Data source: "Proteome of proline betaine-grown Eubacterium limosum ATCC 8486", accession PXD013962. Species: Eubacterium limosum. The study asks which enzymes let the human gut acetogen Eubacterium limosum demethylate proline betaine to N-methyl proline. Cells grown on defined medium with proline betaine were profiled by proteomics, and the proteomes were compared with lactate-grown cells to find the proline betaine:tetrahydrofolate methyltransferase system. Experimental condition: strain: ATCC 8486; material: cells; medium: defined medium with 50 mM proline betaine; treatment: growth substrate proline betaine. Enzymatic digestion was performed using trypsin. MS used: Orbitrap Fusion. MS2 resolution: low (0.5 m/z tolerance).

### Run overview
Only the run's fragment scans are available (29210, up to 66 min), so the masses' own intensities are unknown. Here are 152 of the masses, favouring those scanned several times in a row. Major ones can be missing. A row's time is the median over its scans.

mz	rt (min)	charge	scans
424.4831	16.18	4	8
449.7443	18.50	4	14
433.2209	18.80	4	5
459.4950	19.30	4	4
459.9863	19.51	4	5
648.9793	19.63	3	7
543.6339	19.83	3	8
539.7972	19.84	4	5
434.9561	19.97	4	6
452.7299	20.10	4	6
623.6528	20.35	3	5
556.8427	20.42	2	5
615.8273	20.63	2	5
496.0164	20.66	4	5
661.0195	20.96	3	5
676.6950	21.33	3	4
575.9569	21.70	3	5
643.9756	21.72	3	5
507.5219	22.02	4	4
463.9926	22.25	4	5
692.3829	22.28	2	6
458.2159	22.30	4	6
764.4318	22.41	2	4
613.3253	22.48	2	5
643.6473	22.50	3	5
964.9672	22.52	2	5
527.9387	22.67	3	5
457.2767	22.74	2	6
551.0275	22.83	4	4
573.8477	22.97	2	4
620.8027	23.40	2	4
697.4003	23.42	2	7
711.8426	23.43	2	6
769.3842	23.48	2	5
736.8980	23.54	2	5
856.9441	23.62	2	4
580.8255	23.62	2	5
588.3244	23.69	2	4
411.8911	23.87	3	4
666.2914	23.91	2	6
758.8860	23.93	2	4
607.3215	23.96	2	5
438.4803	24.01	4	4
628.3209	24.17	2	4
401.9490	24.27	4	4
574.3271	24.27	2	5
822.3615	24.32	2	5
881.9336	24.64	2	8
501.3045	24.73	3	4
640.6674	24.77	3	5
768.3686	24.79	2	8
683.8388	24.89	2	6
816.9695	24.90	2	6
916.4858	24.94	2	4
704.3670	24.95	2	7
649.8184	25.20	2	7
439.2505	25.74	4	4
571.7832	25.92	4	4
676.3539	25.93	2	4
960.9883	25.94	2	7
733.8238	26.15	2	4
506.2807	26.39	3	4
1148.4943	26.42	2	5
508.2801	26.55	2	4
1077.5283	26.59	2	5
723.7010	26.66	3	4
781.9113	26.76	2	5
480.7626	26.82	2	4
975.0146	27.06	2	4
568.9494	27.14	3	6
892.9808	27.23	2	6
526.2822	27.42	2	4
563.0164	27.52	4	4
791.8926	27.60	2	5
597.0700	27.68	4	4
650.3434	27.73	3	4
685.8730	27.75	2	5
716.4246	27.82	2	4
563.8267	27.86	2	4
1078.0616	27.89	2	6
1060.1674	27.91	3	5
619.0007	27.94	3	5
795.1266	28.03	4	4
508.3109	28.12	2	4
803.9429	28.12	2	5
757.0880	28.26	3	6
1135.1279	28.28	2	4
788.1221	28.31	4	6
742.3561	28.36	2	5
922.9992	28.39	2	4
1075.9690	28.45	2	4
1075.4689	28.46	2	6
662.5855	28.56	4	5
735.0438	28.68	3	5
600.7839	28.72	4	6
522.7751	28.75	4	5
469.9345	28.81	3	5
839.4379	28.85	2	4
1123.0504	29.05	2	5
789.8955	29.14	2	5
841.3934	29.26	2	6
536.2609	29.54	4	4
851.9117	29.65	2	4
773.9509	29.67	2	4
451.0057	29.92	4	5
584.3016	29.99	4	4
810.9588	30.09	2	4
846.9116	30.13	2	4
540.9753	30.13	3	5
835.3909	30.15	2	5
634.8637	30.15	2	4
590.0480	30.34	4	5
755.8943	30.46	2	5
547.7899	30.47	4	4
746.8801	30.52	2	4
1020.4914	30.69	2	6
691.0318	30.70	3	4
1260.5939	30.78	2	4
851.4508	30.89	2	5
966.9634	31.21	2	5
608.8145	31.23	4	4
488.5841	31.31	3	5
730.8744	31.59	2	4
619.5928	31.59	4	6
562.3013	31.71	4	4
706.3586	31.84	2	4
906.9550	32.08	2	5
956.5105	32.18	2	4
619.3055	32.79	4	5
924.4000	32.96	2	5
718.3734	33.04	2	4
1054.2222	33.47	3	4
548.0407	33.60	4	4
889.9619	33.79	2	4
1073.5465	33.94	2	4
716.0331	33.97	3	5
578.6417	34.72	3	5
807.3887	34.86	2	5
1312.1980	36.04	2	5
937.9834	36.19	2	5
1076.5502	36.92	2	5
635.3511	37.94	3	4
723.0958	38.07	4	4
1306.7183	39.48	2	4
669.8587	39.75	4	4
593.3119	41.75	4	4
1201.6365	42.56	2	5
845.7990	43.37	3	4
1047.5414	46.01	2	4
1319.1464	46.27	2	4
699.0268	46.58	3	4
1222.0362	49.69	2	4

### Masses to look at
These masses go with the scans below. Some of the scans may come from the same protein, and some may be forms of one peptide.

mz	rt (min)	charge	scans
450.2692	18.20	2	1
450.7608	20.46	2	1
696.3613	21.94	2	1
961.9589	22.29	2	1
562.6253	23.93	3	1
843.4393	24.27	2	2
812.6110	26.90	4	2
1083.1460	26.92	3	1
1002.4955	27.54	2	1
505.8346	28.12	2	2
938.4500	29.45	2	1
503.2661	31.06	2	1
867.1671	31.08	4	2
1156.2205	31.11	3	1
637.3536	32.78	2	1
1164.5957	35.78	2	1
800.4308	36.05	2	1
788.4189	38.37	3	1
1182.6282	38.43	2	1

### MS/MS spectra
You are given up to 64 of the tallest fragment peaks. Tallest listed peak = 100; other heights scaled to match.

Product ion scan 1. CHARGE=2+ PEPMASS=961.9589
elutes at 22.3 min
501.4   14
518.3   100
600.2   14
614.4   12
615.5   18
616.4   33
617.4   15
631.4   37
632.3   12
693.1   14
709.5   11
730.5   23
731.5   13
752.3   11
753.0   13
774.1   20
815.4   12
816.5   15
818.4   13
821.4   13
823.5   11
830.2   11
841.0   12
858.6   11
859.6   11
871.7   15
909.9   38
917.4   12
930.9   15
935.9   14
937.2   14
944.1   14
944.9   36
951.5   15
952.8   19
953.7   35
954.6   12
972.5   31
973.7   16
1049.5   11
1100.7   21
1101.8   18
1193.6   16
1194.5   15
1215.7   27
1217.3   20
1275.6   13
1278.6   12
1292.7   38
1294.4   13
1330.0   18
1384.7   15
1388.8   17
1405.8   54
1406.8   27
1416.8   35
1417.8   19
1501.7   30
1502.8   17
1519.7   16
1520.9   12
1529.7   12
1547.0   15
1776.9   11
Top hit: TYIESNDQNQVINEQK - 99%
Source protein: ATP-binding protein (PTZ04_15925, A0ABT5US89)
Assignments: y(4) = 518.3 | b(12) = 1405.8 | b(11) = 1292.7 | y(5) = 631.4 | y(12) = 1416.8 | y(8) = 972.5 | b(13)-18 = 1501.7 | y(10) = 1215.7 | b(12)+i = 1406.8 | y(6) = 730.5 | y(9) = 1100.7 | y(12)+i = 1417.8 | y(9)+i = 1101.8 | b(12)-17 = 1388.8 | b(10) = 1193.6 | b(13) = 1519.7 | b(10)+i = 1194.5 | b(8) = 951.5 | y(4)-17 = 501.4 | y(6)+i = 731.5 | b(11)-17 = 1275.6 | y(5)-17 = 614.4 | y(5)+i = 632.3 | y(14)^2 = 830.2 | b(7) = 823.5 | b(15) = 1776.9 | y(7) = 858.6

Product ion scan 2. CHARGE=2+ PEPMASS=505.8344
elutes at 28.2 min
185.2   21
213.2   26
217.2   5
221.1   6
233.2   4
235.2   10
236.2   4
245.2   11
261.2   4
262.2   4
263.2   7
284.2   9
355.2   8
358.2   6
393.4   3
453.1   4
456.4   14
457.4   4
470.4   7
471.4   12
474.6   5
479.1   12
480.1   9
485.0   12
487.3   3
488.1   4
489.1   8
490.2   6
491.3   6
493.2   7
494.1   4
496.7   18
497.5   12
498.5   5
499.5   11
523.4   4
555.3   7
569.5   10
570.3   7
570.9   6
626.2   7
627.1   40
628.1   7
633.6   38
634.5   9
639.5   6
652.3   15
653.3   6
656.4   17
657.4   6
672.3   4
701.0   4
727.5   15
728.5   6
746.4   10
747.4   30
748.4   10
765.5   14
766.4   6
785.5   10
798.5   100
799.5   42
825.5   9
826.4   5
Top hit: VIAASLPVIK - 98%
Source protein: DNA-binding transcriptional regulator (B2M23_14280, A0AAC9QVX3)
Assignments: y(8) = 798.5 | y(8)+i = 799.5 | b(2) = 213.2 | a(2) = 185.2 | precursor-18^2 = 496.7 | y(6) = 656.4 | b(7) = 652.3 | y(7) = 727.5 | y(4) = 456.4 | y(5) = 569.5 | b(3) = 284.2 | b(4) = 355.2 | b(6) = 555.3 | y(6)+i = 657.4 | y(7)+i = 728.5 | b(7)+i = 653.3 | y(4)+i = 457.4

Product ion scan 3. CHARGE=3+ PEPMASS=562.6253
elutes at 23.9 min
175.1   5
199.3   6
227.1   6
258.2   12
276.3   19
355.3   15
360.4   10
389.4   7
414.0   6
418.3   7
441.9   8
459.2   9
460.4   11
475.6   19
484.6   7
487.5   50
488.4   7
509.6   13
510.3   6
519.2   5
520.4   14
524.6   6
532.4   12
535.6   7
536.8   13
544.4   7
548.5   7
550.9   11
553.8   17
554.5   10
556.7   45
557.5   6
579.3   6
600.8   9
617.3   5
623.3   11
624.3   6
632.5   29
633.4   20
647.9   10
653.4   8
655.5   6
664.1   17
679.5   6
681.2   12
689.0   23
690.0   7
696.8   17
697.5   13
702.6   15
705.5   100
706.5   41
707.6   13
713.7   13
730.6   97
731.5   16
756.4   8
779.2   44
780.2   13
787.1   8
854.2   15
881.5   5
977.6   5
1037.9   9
Top hit: LIGHGDIVGDFSDGKR - 99%
Source protein: Gamma-glutamyl phosphate reductase (proA, A0AAC9W596)
Assignments: y(14)^2 = 730.6 | y(14)^3 = 487.5 | precursor-18^3 = 556.7 | b(11)-18^2 = 553.8 | b(13)^2 = 664.1 | y(6)^2 = 355.3 | b(5)-18 = 460.4 | y(3) = 360.4 | y(15)^2 = 787.1 | b(15)^2 = 756.4 | a(2) = 199.3 | b(2) = 227.1 | y(8) = 881.5 | y(1) = 175.1 | b(10) = 977.6

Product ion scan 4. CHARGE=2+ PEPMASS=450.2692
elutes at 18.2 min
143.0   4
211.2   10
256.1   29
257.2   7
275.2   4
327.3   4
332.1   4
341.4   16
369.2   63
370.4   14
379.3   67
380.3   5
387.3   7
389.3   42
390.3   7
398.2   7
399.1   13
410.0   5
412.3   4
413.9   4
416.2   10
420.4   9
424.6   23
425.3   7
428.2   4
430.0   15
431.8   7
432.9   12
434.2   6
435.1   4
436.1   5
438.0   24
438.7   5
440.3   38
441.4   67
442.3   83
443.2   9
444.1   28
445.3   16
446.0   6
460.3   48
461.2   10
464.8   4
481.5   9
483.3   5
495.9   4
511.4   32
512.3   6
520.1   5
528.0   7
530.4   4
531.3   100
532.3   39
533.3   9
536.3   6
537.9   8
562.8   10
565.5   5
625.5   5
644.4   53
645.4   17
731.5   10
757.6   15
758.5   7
Top hit: AALIAANQK - 99%
Source protein: Gamma-glutamyl phosphate reductase (proA, A0AAC9W596)
Assignments: y(5) = 531.3 | y(7)^2 = 379.3 | precursor-18^2 = 441.4 | b(4) = 369.2 | y(6) = 644.4 | y(4) = 460.3 | y(3) = 389.3 | y(5)+i = 532.3 | b(5) = 440.3 | b(6) = 511.4 | b(3) = 256.1 | y(6)+i = 645.4 | y(7) = 757.6 | b(4)+i = 370.4 | y(4)+i = 461.2 | y(3)+i = 390.3 | y(7)+i = 758.5 | b(6)+i = 512.3 | b(7) = 625.5 | b(2) = 143.0 | a(5) = 412.3 | y(2) = 275.2

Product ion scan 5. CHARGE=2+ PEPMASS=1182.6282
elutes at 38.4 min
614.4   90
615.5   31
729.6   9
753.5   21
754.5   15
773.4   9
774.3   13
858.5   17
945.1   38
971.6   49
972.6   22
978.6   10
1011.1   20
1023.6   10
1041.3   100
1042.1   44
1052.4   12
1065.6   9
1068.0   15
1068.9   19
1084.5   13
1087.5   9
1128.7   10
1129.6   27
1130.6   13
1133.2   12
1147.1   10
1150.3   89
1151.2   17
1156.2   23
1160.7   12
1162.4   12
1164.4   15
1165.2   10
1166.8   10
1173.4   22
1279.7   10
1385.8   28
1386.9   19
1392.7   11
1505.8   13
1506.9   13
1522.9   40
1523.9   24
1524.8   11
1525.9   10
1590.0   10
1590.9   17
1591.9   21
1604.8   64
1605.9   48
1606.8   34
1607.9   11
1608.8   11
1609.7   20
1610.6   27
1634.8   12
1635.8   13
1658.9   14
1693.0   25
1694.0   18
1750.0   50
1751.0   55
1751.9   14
Top hit: IDDVIDGIHSLTLLEDPLGATR isolated at M+1 - 99%
Source protein: Gamma-glutamyl phosphate reductase (proA, A0AAC9W596)
Assignments: y(6) = 614.4 | b(16)+i = 1751.0 | b(16) = 1750.0 | y(9) = 971.6 | y(14) = 1522.9 | y(6)+i = 615.5 | y(13) = 1385.8 | y(16) = 1693.0 | y(14)+i = 1523.9 | y(9)+i = 972.6 | precursor-18^2 = 1173.4 | y(13)+i = 1386.9 | y(16)+i = 1694.0 | y(8) = 858.5 | y(20)^2 = 1068.0 | b(14) = 1505.8 | y(10) = 1084.5 | b(14)+i = 1506.9 | b(15)+i = 1635.8 | b(15) = 1634.8 | b(11)-18 = 1160.7 | b(13) = 1392.7 | b(9) = 978.6 | b(12) = 1279.7 | b(10) = 1065.6

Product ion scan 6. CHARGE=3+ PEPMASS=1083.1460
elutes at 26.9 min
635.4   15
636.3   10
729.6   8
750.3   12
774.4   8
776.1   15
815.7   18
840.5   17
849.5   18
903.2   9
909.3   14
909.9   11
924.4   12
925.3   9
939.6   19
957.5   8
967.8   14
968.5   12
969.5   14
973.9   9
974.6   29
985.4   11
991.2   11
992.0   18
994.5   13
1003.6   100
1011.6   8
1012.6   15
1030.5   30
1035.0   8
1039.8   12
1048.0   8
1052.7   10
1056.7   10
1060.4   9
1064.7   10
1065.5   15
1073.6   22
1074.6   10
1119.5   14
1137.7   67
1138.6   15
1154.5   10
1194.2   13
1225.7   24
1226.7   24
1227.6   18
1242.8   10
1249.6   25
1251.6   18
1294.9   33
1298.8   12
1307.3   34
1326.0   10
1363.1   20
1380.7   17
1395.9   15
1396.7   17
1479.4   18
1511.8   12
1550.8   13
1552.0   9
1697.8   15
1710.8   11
Top hit: YIMDHSNIPVMGHSDGIC[Carbamidomethyl]HAYVDASADSGK - 90%
Source protein: Gamma-glutamyl phosphate reductase (proA, A0AAC9W596)
Assignments: y(22)^2 = 1137.7 | b(23)^2 = 1307.3 | y(25)^2 = 1294.9 | b(8) = 974.6 | b(22)^2 = 1249.6 | y(26)^2 = 1363.1 | b(27)^2 = 1479.4 | y(9) or b(15)^2 = 849.5 | b(15)-18^2 = 840.5 | y(13) = 1380.7 | y(10) = 1012.6 | b(15) = 1697.8 | y(15)^2 = 776.1 | y(7) = 635.4 | y(15) = 1550.8 | y(23)^2 = 1194.2 | y(10)-18 = 994.5 | y(8) = 750.3 | y(20)^2 = 1039.8 | y(19)^2 = 973.9 | b(8)-17 = 957.5

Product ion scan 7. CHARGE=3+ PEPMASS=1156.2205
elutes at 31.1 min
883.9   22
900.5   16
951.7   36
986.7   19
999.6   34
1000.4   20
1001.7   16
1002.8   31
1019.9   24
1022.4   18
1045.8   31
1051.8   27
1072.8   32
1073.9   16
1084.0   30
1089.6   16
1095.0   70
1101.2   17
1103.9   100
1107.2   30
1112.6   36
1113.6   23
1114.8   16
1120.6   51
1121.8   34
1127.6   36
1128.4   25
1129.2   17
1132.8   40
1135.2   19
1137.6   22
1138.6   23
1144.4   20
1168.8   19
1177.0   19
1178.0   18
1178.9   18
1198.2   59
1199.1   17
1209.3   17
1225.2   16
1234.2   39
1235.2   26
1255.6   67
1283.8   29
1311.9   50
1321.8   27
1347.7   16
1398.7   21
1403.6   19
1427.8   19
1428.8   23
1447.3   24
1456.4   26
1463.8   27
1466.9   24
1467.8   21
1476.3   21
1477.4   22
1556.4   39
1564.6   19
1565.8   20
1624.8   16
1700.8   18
Top hit: VVDSLEEAIDHIN[Deamidated]TYGSGHTDVIVTEDEAHAK isolated at M+1 - 85%; none of these - 15%
Source protein: Gamma-glutamyl phosphate reductase (proA, A0AAC9W596)
Assignments: y(23)^2 = 1255.6 | y(22)^2 = 1198.2 | b(23)^2 = 1234.2 | b(29)^2 = 1556.4 | y(10) = 1112.6 | b(18)^2 = 951.7 | y(9) = 999.6 | b(24)^2 = 1283.8 | y(29)^3 = 1051.8 | b(12) = 1321.8 | b(27)^2 = 1456.4 | y(10)+i = 1113.6 | b(26)^2 = 1398.7 | y(9)+i = 1000.4 | b(22)-18^2 = 1168.8 | y(13) = 1427.8 | b(15) = 1700.8 | y(8) = 900.5 | y(25)^2 = 1347.7 | b(30)^2 = 1624.8

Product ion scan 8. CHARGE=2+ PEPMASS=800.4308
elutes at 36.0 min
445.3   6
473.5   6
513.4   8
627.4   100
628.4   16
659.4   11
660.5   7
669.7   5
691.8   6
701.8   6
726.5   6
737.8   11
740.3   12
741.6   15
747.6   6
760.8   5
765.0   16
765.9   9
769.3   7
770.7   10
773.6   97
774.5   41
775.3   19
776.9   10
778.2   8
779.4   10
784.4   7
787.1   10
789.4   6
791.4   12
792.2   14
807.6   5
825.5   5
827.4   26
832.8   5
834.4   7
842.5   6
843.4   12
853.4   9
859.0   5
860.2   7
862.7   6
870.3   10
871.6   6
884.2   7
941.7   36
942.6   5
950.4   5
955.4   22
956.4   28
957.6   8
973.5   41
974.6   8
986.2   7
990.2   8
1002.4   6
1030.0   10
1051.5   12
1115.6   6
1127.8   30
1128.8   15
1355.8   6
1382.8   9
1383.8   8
Top hit: LMDIWNSIPAQLAK - 99%
Source protein: ATP-binding protein (PTZ04_15925, A0ABT5US89)
Assignments: y(6) = 627.4 | b(6) = 773.6 | b(6)+i = 774.5 | b(8) = 973.5 | y(9) = 941.7 | y(10) = 1127.8 | b(8)-17 = 956.4 | y(8) = 827.4 | b(8)-18 = 955.4 | y(6)+i = 628.4 | y(10)+i = 1128.8 | precursor-18^2 = 791.4 | y(7) = 740.3 | b(7)-17 = 843.4 | b(5) = 659.4 | b(12) = 1382.8 | b(8)+i = 974.6 | b(12)+i = 1383.8 | b(8)-17+i = 957.6 | y(5)-17 = 513.4 | y(12) = 1355.8 | b(4) = 473.5 | a(4) = 445.3 | b(7)-18 = 842.5 | y(9)+i = 942.6

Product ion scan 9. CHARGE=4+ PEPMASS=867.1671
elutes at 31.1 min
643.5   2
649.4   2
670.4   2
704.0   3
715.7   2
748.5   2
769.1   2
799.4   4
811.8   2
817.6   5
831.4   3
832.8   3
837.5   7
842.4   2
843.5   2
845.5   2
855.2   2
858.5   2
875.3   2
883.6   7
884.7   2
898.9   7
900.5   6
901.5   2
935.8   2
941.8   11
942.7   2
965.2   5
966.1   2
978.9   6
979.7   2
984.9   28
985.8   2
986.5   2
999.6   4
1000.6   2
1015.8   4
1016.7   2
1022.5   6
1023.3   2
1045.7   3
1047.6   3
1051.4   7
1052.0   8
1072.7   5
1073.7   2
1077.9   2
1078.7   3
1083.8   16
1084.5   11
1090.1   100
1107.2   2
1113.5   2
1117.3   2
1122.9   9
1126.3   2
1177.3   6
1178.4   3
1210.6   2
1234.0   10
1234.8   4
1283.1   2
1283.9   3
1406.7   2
Top hit: VVDSLEEAIDHINTYGSGHTDVIVTEDEAHAK isolated at M+1 - 98%
Source protein: Gamma-glutamyl phosphate reductase (proA, A0AAC9W596)
Assignments: y(27)^3 = 984.9 | y(26)^3 = 941.8 | b(23)^2 = 1234.0 | y(31)^3 = 1122.9 | y(8) = 900.5 | b(22)^2 = 1177.3 | y(20)^2 = 1072.7 | y(7) = 799.4 | y(9) = 999.6 | y(8)+i = 901.5 | y(6) = 670.4 | y(9)+i = 1000.6

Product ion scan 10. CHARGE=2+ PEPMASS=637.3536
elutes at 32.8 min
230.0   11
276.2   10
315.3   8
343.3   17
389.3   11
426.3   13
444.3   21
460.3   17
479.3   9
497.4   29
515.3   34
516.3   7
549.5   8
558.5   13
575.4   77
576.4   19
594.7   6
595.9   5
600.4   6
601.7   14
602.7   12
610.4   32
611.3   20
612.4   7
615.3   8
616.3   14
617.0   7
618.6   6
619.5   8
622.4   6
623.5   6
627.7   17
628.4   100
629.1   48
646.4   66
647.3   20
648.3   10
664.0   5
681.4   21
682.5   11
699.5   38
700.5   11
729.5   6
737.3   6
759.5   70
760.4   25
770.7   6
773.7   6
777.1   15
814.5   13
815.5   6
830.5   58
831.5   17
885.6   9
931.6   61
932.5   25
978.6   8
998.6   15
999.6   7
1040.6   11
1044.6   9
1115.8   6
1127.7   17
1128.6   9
Top hit: SAALTAIADALEK - 99%
Source protein: Gamma-glutamyl phosphate reductase (proA, A0AAC9W596)
Assignments: y(5) = 575.4 | y(7) = 759.5 | y(6) = 646.4 | y(9) = 931.6 | y(8) = 830.5 | b(8) = 699.5 | b(6) = 515.3 | b(7)-18 = 610.4 | b(6)-18 = 497.4 | y(9)+i = 932.5 | y(7)+i = 760.4 | b(5) = 444.3 | b(8)-18 = 681.4 | y(6)+i = 647.3 | y(5)+i = 576.4 | b(12) = 1127.7 | y(4) = 460.3 | y(8)+i = 831.5 | b(4) = 343.3 | b(11) = 998.6 | b(5)-18 = 426.3 | b(9) = 814.5 | y(11)^2 = 558.5 | b(8)-18+i = 682.5 | b(8)+i = 700.5 | y(3) = 389.3 | b(3) = 230.0 | y(2) = 276.2 | y(10) = 1044.6 | b(12)+i = 1128.6 | b(10) = 885.6 | a(4) = 315.3 | b(6)+i = 516.3 | b(11)+i = 999.6 | y(11) = 1115.8 | a(7) = 600.4 | b(9)+i = 815.5

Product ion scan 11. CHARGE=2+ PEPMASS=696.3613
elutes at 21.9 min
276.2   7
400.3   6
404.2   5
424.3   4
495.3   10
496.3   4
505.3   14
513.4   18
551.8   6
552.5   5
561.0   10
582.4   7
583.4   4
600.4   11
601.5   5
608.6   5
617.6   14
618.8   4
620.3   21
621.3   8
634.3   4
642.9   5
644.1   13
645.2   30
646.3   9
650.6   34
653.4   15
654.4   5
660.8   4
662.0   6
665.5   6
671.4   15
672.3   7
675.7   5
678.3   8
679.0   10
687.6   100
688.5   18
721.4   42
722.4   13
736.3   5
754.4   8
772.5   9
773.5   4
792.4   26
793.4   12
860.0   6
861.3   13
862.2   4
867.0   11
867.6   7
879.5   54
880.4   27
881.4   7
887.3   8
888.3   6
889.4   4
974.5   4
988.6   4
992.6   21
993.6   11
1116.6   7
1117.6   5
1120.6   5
Top hit: ASIQLSATDTQTR - 99%
Source protein: Gamma-glutamyl phosphate reductase (proA, A0AAC9W596)
Assignments: precursor-18^2 = 687.6 | y(8) = 879.5 | y(6) = 721.4 | y(8)+i = 880.4 | y(7) = 792.4 | y(9) = 992.6 | y(5) = 620.3 | b(5) = 513.4 | b(7) = 671.4 | b(7)-18 = 653.4 | y(11)^2 = 617.6 | y(4) = 505.3 | y(6)+i = 722.4 | y(7)+i = 793.4 | b(6) = 600.4 | y(9)+i = 993.6 | y(10)^2 = 561.0 | b(5)-18 = 495.3 | b(8) = 772.5 | y(5)+i = 621.3 | b(11) = 1116.6 | y(2) = 276.2 | b(7)+i = 672.3 | b(6)-18 = 582.4 | b(4) = 400.3 | y(3) = 404.2 | b(11)+i = 1117.6 | y(10) = 1120.6 | b(6)+i = 601.5 | b(8)+i = 773.5 | b(10) = 988.6 | y(9)-18 = 974.5

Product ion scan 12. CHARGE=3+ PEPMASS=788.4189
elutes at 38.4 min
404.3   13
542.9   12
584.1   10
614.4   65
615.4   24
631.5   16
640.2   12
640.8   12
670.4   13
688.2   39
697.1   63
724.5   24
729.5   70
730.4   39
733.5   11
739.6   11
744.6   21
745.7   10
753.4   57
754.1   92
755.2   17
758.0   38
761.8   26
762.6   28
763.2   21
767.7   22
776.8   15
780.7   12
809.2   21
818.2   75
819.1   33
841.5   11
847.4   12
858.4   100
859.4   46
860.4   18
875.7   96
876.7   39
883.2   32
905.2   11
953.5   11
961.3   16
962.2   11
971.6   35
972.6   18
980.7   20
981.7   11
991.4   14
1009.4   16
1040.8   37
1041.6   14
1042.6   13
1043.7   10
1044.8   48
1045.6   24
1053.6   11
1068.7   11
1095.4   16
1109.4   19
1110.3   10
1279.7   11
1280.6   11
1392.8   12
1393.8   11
Top hit: IDDVIDGIHSLTLLEDPLGATR - 99%
Source protein: Gamma-glutamyl phosphate reductase (proA, A0AAC9W596)
Assignments: y(8) = 858.4 | b(16)^2 = 875.7 | b(15)^2 = 818.2 | y(7) = 729.5 | y(6) = 614.4 | b(13)^2 = 697.1 | b(14)^2 = 753.4 | b(20)^2 = 1044.8 | y(8)+i = 859.4 | y(7)+i = 730.4 | b(13)-18^2 = 688.2 | y(9) = 971.6 | y(6)+i = 615.4 | b(14)-18^2 = 744.6 | b(15)-18^2 = 809.2 | b(18)^2 = 980.7 | y(9)+i = 972.6 | b(12)-18^2 = 631.5 | y(18)^2 = 961.3 | b(21)^2 = 1095.4 | b(19)^2 = 1009.4 | y(4) = 404.3 | y(16)^2 = 847.4 | y(10)^2 = 542.9 | b(13) = 1392.8 | b(8) = 841.5 | b(13)+i = 1393.8 | b(12) = 1279.7 | b(12)+i = 1280.6

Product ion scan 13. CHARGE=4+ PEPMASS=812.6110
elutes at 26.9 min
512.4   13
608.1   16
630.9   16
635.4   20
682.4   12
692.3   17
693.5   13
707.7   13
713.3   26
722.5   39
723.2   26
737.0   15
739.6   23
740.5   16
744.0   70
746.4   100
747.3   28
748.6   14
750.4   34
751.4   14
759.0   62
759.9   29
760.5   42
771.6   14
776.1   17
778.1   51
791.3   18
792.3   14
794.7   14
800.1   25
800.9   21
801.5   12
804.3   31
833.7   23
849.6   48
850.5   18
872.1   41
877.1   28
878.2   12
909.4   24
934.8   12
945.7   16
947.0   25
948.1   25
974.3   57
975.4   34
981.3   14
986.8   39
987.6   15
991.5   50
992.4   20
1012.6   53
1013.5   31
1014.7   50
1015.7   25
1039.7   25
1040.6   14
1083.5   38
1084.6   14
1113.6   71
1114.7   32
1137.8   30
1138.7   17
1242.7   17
The same neutral mass as scan 6, at another charge and at about the same time. The peaks in common include that scan's y(7), y(8), y(10), y(15)^2, y(20)^2 and y(22)^2.
Top hit: YIMDHSNIPVMGHSDGIC[Carbamidomethyl]HAYVDASADSGK - 99%
Source protein: Gamma-glutamyl phosphate reductase (proA, A0AAC9W596)
Assignments: b(20)^3 = 746.4 | y(22)^3 = 759.0 | y(19)^2 or b(8) = 974.3 | y(10) = 1012.6 | b(18)^2 = 1014.7 | y(28)^3 = 991.5 | y(9) or b(15)^2 = 849.6 | b(23)^3 = 872.1 | b(27)^3 = 986.8 | b(19)^3 = 722.5 | y(11) = 1083.5 | y(8) = 750.4 | y(10)+i = 1013.5 | y(22)^2 = 1137.8 | y(17)^2 = 877.1 | y(20)^2 = 1039.7 | y(16)^2 or b(22)^3 = 833.7 | y(7) = 635.4 | y(15)^2 = 776.1 | y(18)^3 = 630.9 | y(18)^2 = 945.7 | b(13)^2 = 748.6 | y(11)+i = 1084.6 | y(8)+i = 751.4 | b(17)^2 = 934.8

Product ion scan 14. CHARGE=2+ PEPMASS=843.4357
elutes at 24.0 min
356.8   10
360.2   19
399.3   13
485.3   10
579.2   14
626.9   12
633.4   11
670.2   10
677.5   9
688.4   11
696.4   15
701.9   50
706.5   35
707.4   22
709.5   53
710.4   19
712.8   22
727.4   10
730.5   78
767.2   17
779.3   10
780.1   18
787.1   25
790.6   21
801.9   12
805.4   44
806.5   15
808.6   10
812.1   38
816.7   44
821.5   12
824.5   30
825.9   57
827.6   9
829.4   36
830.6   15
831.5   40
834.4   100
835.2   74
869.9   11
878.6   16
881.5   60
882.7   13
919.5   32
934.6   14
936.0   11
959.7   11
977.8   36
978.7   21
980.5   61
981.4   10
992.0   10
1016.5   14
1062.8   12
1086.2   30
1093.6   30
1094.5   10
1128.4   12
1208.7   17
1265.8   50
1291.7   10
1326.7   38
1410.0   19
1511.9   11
Same neutral mass as scan 3, in a different charge state and at about the same time. Recurring here: scan 3's y(3), y(8), y(14)^2 and y(15)^2.
Top hit: LIGHGDIVGDFSDGKR - 99%
Source protein: Gamma-glutamyl phosphate reductase (proA, A0AAC9W596)
Assignments: precursor-18^2 = 834.4 | y(14)^2 = 730.5 | y(9) = 980.5 | y(8) = 881.5 | y(6) = 709.5 | y(12) = 1265.8 | y(13)^2 = 701.9 | b(8) = 805.4 | b(13) = 1326.7 | b(7) = 706.5 | y(10) = 1093.6 | y(7) = 824.5 | y(15)^2 = 787.1 | y(3) = 360.2 | y(6)+i = 710.4 | y(11) = 1208.7 | b(8)+i = 806.5 | b(15) = 1511.9 | y(12)^2 = 633.4 | b(7)-18 = 688.4 | y(10)+i = 1094.5 | y(9)+i = 981.4

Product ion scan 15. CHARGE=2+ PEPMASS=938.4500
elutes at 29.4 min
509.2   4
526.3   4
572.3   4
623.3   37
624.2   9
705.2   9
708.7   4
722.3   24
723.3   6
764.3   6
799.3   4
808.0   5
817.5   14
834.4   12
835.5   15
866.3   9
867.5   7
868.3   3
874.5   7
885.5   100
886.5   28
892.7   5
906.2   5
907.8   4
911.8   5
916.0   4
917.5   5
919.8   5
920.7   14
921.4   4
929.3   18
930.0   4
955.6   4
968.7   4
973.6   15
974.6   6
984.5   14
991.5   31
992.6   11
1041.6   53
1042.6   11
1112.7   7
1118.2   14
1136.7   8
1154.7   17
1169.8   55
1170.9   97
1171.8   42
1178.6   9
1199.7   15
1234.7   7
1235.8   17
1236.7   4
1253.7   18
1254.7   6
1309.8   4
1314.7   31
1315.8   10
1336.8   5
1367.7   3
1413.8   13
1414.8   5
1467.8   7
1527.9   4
Top hit: FTTLVDSAGVYVNC[Carbamidomethyl]SSR - 99%
Source protein: Gamma-glutamyl phosphate reductase (proA, A0AAC9W596)
Assignments: y(7) = 885.5 | y(9) = 1041.6 | y(5) = 623.3 | b(10) = 991.5 | y(12) = 1314.7 | y(7)+i = 886.5 | y(6) = 722.3 | b(12) = 1253.7 | precursor-18^2 = 929.3 | b(11) = 1154.7 | b(12)-18 = 1235.8 | b(8) = 835.5 | b(10)-18 = 973.6 | y(11) = 1199.7 | b(8)-18 = 817.5 | y(8) = 984.5 | y(13) = 1413.8 | y(9)+i = 1042.6 | b(10)+i = 992.6 | y(12)+i = 1315.8 | y(5)+i = 624.2 | b(11)-18 = 1136.7 | b(9)-18 = 874.5 | y(10) = 1112.7 | y(6)+i = 723.3 | b(10)-18+i = 974.6 | b(12)+i = 1254.7 | y(13)+i = 1414.8 | b(9) = 892.7 | b(12)-18+i = 1236.7 | y(4) = 509.2 | b(14) = 1527.9 | b(13) = 1367.7

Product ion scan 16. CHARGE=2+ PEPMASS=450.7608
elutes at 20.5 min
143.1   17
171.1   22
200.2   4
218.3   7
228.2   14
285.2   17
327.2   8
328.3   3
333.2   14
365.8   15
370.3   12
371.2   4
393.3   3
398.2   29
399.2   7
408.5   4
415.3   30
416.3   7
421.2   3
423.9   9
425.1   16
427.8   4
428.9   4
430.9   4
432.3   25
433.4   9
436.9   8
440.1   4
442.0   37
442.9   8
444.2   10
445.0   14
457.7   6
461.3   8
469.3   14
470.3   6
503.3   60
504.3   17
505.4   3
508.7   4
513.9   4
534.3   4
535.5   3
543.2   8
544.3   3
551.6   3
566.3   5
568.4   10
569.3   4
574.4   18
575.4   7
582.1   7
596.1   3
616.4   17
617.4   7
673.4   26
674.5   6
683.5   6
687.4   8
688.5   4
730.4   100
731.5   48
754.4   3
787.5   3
Top hit: AVNIAVDAK - 99%
Source protein: Gamma-glutamyl phosphate reductase (proA, A0AAC9W596)
Assignments: y(7) = 730.4 | y(5) = 503.3 | y(7)+i = 731.5 | precursor-18^2 = 442.0 | y(8)^2 = 415.3 | b(4) = 398.2 | y(4) = 432.3 | b(2) = 171.1 | y(6) = 616.4 | b(3) = 285.2 | a(2) = 143.1 | y(5)+i = 504.3 | y(7)^2 = 365.8 | b(5) = 469.3 | y(3) = 333.2 | a(4) = 370.3 | b(6) = 568.4 | y(4)+i = 433.4 | y(6)+i = 617.4 | b(4)+i = 399.2 | y(2) = 218.3 | b(7) = 683.5 | b(5)+i = 470.3 | y(2)-18 = 200.2 | b(6)+i = 569.3 | b(8) = 754.4

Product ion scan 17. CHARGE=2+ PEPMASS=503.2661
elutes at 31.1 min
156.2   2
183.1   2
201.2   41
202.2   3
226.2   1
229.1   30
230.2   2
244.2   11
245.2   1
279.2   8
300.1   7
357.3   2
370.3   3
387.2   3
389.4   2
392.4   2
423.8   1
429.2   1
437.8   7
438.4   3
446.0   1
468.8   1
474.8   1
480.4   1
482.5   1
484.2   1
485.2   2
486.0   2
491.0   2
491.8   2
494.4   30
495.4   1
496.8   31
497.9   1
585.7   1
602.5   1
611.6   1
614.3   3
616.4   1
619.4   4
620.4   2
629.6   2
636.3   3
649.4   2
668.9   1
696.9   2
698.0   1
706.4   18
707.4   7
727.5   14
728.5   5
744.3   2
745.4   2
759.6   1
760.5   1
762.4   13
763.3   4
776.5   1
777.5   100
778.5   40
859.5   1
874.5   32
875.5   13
Top hit: DIASDFLPK - 99%
Source protein: Gamma-glutamyl phosphate reductase (proA, A0AAC9W596)
Assignments: y(7) = 777.5 | a(2) = 201.2 | y(7)+i = 778.5 | b(2) = 229.1 | precursor-18^2 = 494.4 | y(6) = 706.4 | b(7) = 762.4 | y(2) = 244.2 | b(3) = 300.1 | y(6)+i = 707.4 | b(7)+i = 763.3 | y(5) = 619.4 | b(4) = 387.2 | y(3) = 357.3 | b(7)-18 = 744.3 | b(5)-17 = 485.2 | b(6) = 649.4 | y(5)+i = 620.4

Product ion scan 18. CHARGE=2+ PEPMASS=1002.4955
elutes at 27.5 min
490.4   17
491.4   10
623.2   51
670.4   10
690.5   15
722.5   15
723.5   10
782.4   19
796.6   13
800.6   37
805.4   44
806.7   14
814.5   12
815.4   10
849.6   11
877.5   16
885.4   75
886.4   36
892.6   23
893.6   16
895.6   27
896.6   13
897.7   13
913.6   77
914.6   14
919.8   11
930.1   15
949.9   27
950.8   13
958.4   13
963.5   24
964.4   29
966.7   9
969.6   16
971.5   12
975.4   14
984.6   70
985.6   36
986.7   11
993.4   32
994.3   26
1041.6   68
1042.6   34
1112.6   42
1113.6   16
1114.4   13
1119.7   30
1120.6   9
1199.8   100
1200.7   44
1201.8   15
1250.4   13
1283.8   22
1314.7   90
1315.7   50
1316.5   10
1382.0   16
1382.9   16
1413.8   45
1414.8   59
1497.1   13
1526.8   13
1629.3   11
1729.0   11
Relative to scan 15, this peptide measures about 128.09 Da heavier. Recurring here: scan 15's y(6), y(7), y(8), y(9), y(10), y(11), y(12) and y(13). Moved by the same mass: scan 15's b(8) to 963.5 (b(9) here), b(10) to 1119.7 (b(11) here), b(12) to 1382.0 (b(13) here).
Top hit: KFTTLVDSAGVYVNC[Carbamidomethyl]SSR - 99%
Source protein: Gamma-glutamyl phosphate reductase (proA, A0AAC9W596)
Assignments: y(11) = 1199.8 | y(12) = 1314.7 | y(7) = 885.4 | y(8) = 984.6 | y(9) = 1041.6 | y(5) = 623.2 | y(12)+i = 1315.7 | y(13) = 1413.8 | y(11)+i = 1200.7 | b(7) = 805.4 | y(10) = 1112.6 | y(7)+i = 886.4 | y(8)+i = 985.6 | y(9)+i = 1042.6 | precursor-18^2 = 993.4 | b(11) = 1119.7 | b(9) = 963.5 | b(8) = 892.6 | b(13) = 1382.0 | y(10)+i = 1113.6 | b(13)+i = 1382.9 | b(8)+i = 893.6 | y(6) = 722.5 | b(6) = 690.5 | y(14) = 1526.8 | y(15)^2 = 814.5 | y(16) = 1729.0 | b(11)+i = 1120.6

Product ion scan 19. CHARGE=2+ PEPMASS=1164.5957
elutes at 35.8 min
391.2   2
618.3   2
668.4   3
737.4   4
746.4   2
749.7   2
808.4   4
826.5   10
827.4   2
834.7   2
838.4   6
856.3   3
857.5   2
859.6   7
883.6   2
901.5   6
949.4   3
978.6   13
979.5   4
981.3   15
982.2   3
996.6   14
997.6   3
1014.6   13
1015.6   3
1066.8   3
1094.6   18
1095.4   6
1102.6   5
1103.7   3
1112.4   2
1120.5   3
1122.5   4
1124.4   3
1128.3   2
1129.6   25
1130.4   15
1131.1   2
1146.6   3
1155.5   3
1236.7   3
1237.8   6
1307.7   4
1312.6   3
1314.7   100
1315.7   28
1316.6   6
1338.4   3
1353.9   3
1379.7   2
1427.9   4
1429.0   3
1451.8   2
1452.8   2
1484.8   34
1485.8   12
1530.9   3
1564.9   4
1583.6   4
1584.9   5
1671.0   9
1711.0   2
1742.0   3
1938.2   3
Top hit: VISEASASVGIPDGWIQNLESR - 99%
Source protein: Gamma-glutamyl phosphate reductase (proA, A0AAC9W596)
Assignments: y(11) = 1314.7 | y(13) = 1484.8 | y(11)+i = 1315.7 | b(11)-18 = 996.6 | b(11) = 1014.6 | y(13)+i = 1485.8 | b(9)-18 = 826.5 | y(15) = 1671.0 | y(7) = 859.6 | b(10) = 901.5 | y(9) = 1102.6 | y(12) = 1427.9 | b(16)-18 = 1564.9 | b(11)+i = 1015.6 | y(16) = 1742.0 | y(9)+i = 1103.7 | y(12)+i = 1429.0 | y(3) = 391.2 | b(10)-18 = 883.6 | y(5) = 618.3 | y(6) = 746.4 | b(15)-17 = 1452.8 | b(15)-18 = 1451.8 | b(17) = 1711.0 | b(9)-18+i = 827.4

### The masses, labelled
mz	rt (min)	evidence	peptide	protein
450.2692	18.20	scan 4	AALIAANQK	proA
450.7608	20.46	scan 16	AVNIAVDAK	proA
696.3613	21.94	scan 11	ASIQLSATDTQTR	proA
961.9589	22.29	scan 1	TYIESNDQNQVINEQK	ATP-binding protein (A0ABT5US89)
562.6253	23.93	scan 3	LIGHGDIVGDFSDGKR	proA
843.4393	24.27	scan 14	LIGHGDIVGDFSDGKR	proA
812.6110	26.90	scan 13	YIMDHSNIPVMGHSDGIC[Carbamidomethyl]HAYVDASADSGK	proA
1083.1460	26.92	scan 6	YIMDHSNIPVMGHSDGIC[Carbamidomethyl]HAYVDASADSGK	proA
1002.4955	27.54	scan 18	KFTTLVDSAGVYVNC[Carbamidomethyl]SSR	proA
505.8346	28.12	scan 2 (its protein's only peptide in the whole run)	VIAASLPVIK	DNA-binding transcriptional regulator (A0AAC9QVX3) (rests on one peptide)
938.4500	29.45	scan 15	FTTLVDSAGVYVNC[Carbamidomethyl]SSR	proA
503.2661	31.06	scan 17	DIASDFLPK	proA
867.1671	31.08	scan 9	VVDSLEEAIDHINTYGSGHTDVIVTEDEAHAK isolated at M+1	proA
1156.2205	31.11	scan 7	VVDSLEEAIDHIN[Deamidated]TYGSGHTDVIVTEDEAHAK isolated at M+1	proA
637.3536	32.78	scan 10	SAALTAIADALEK	proA
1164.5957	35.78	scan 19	VISEASASVGIPDGWIQNLESR	proA
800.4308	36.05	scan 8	LMDIWNSIPAQLAK	ATP-binding protein (A0ABT5US89)
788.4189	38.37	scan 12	IDDVIDGIHSLTLLEDPLGATR	proA
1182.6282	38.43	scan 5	IDDVIDGIHSLTLLEDPLGATR isolated at M+1	proA

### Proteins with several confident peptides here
- Scans 1 and 8: 2 peptides of ATP-binding protein (PTZ04_15925, A0ABT5US89). These scans cover residues 200-215 and 237-250 of its 439 residues.
- Scans 3, 4, 5, 6, 7, 9, 10, 11, 12, 13, 14, 15, 16, 17, 18 and 19: 12 peptides of Gamma-glutamyl phosphate reductase (proA, A0AAC9W596). These scans cover residues 11-36, 39-47, 72-93, 157-178, 205-243, 261-269, 314-363 and 401-416 of its 429 residues.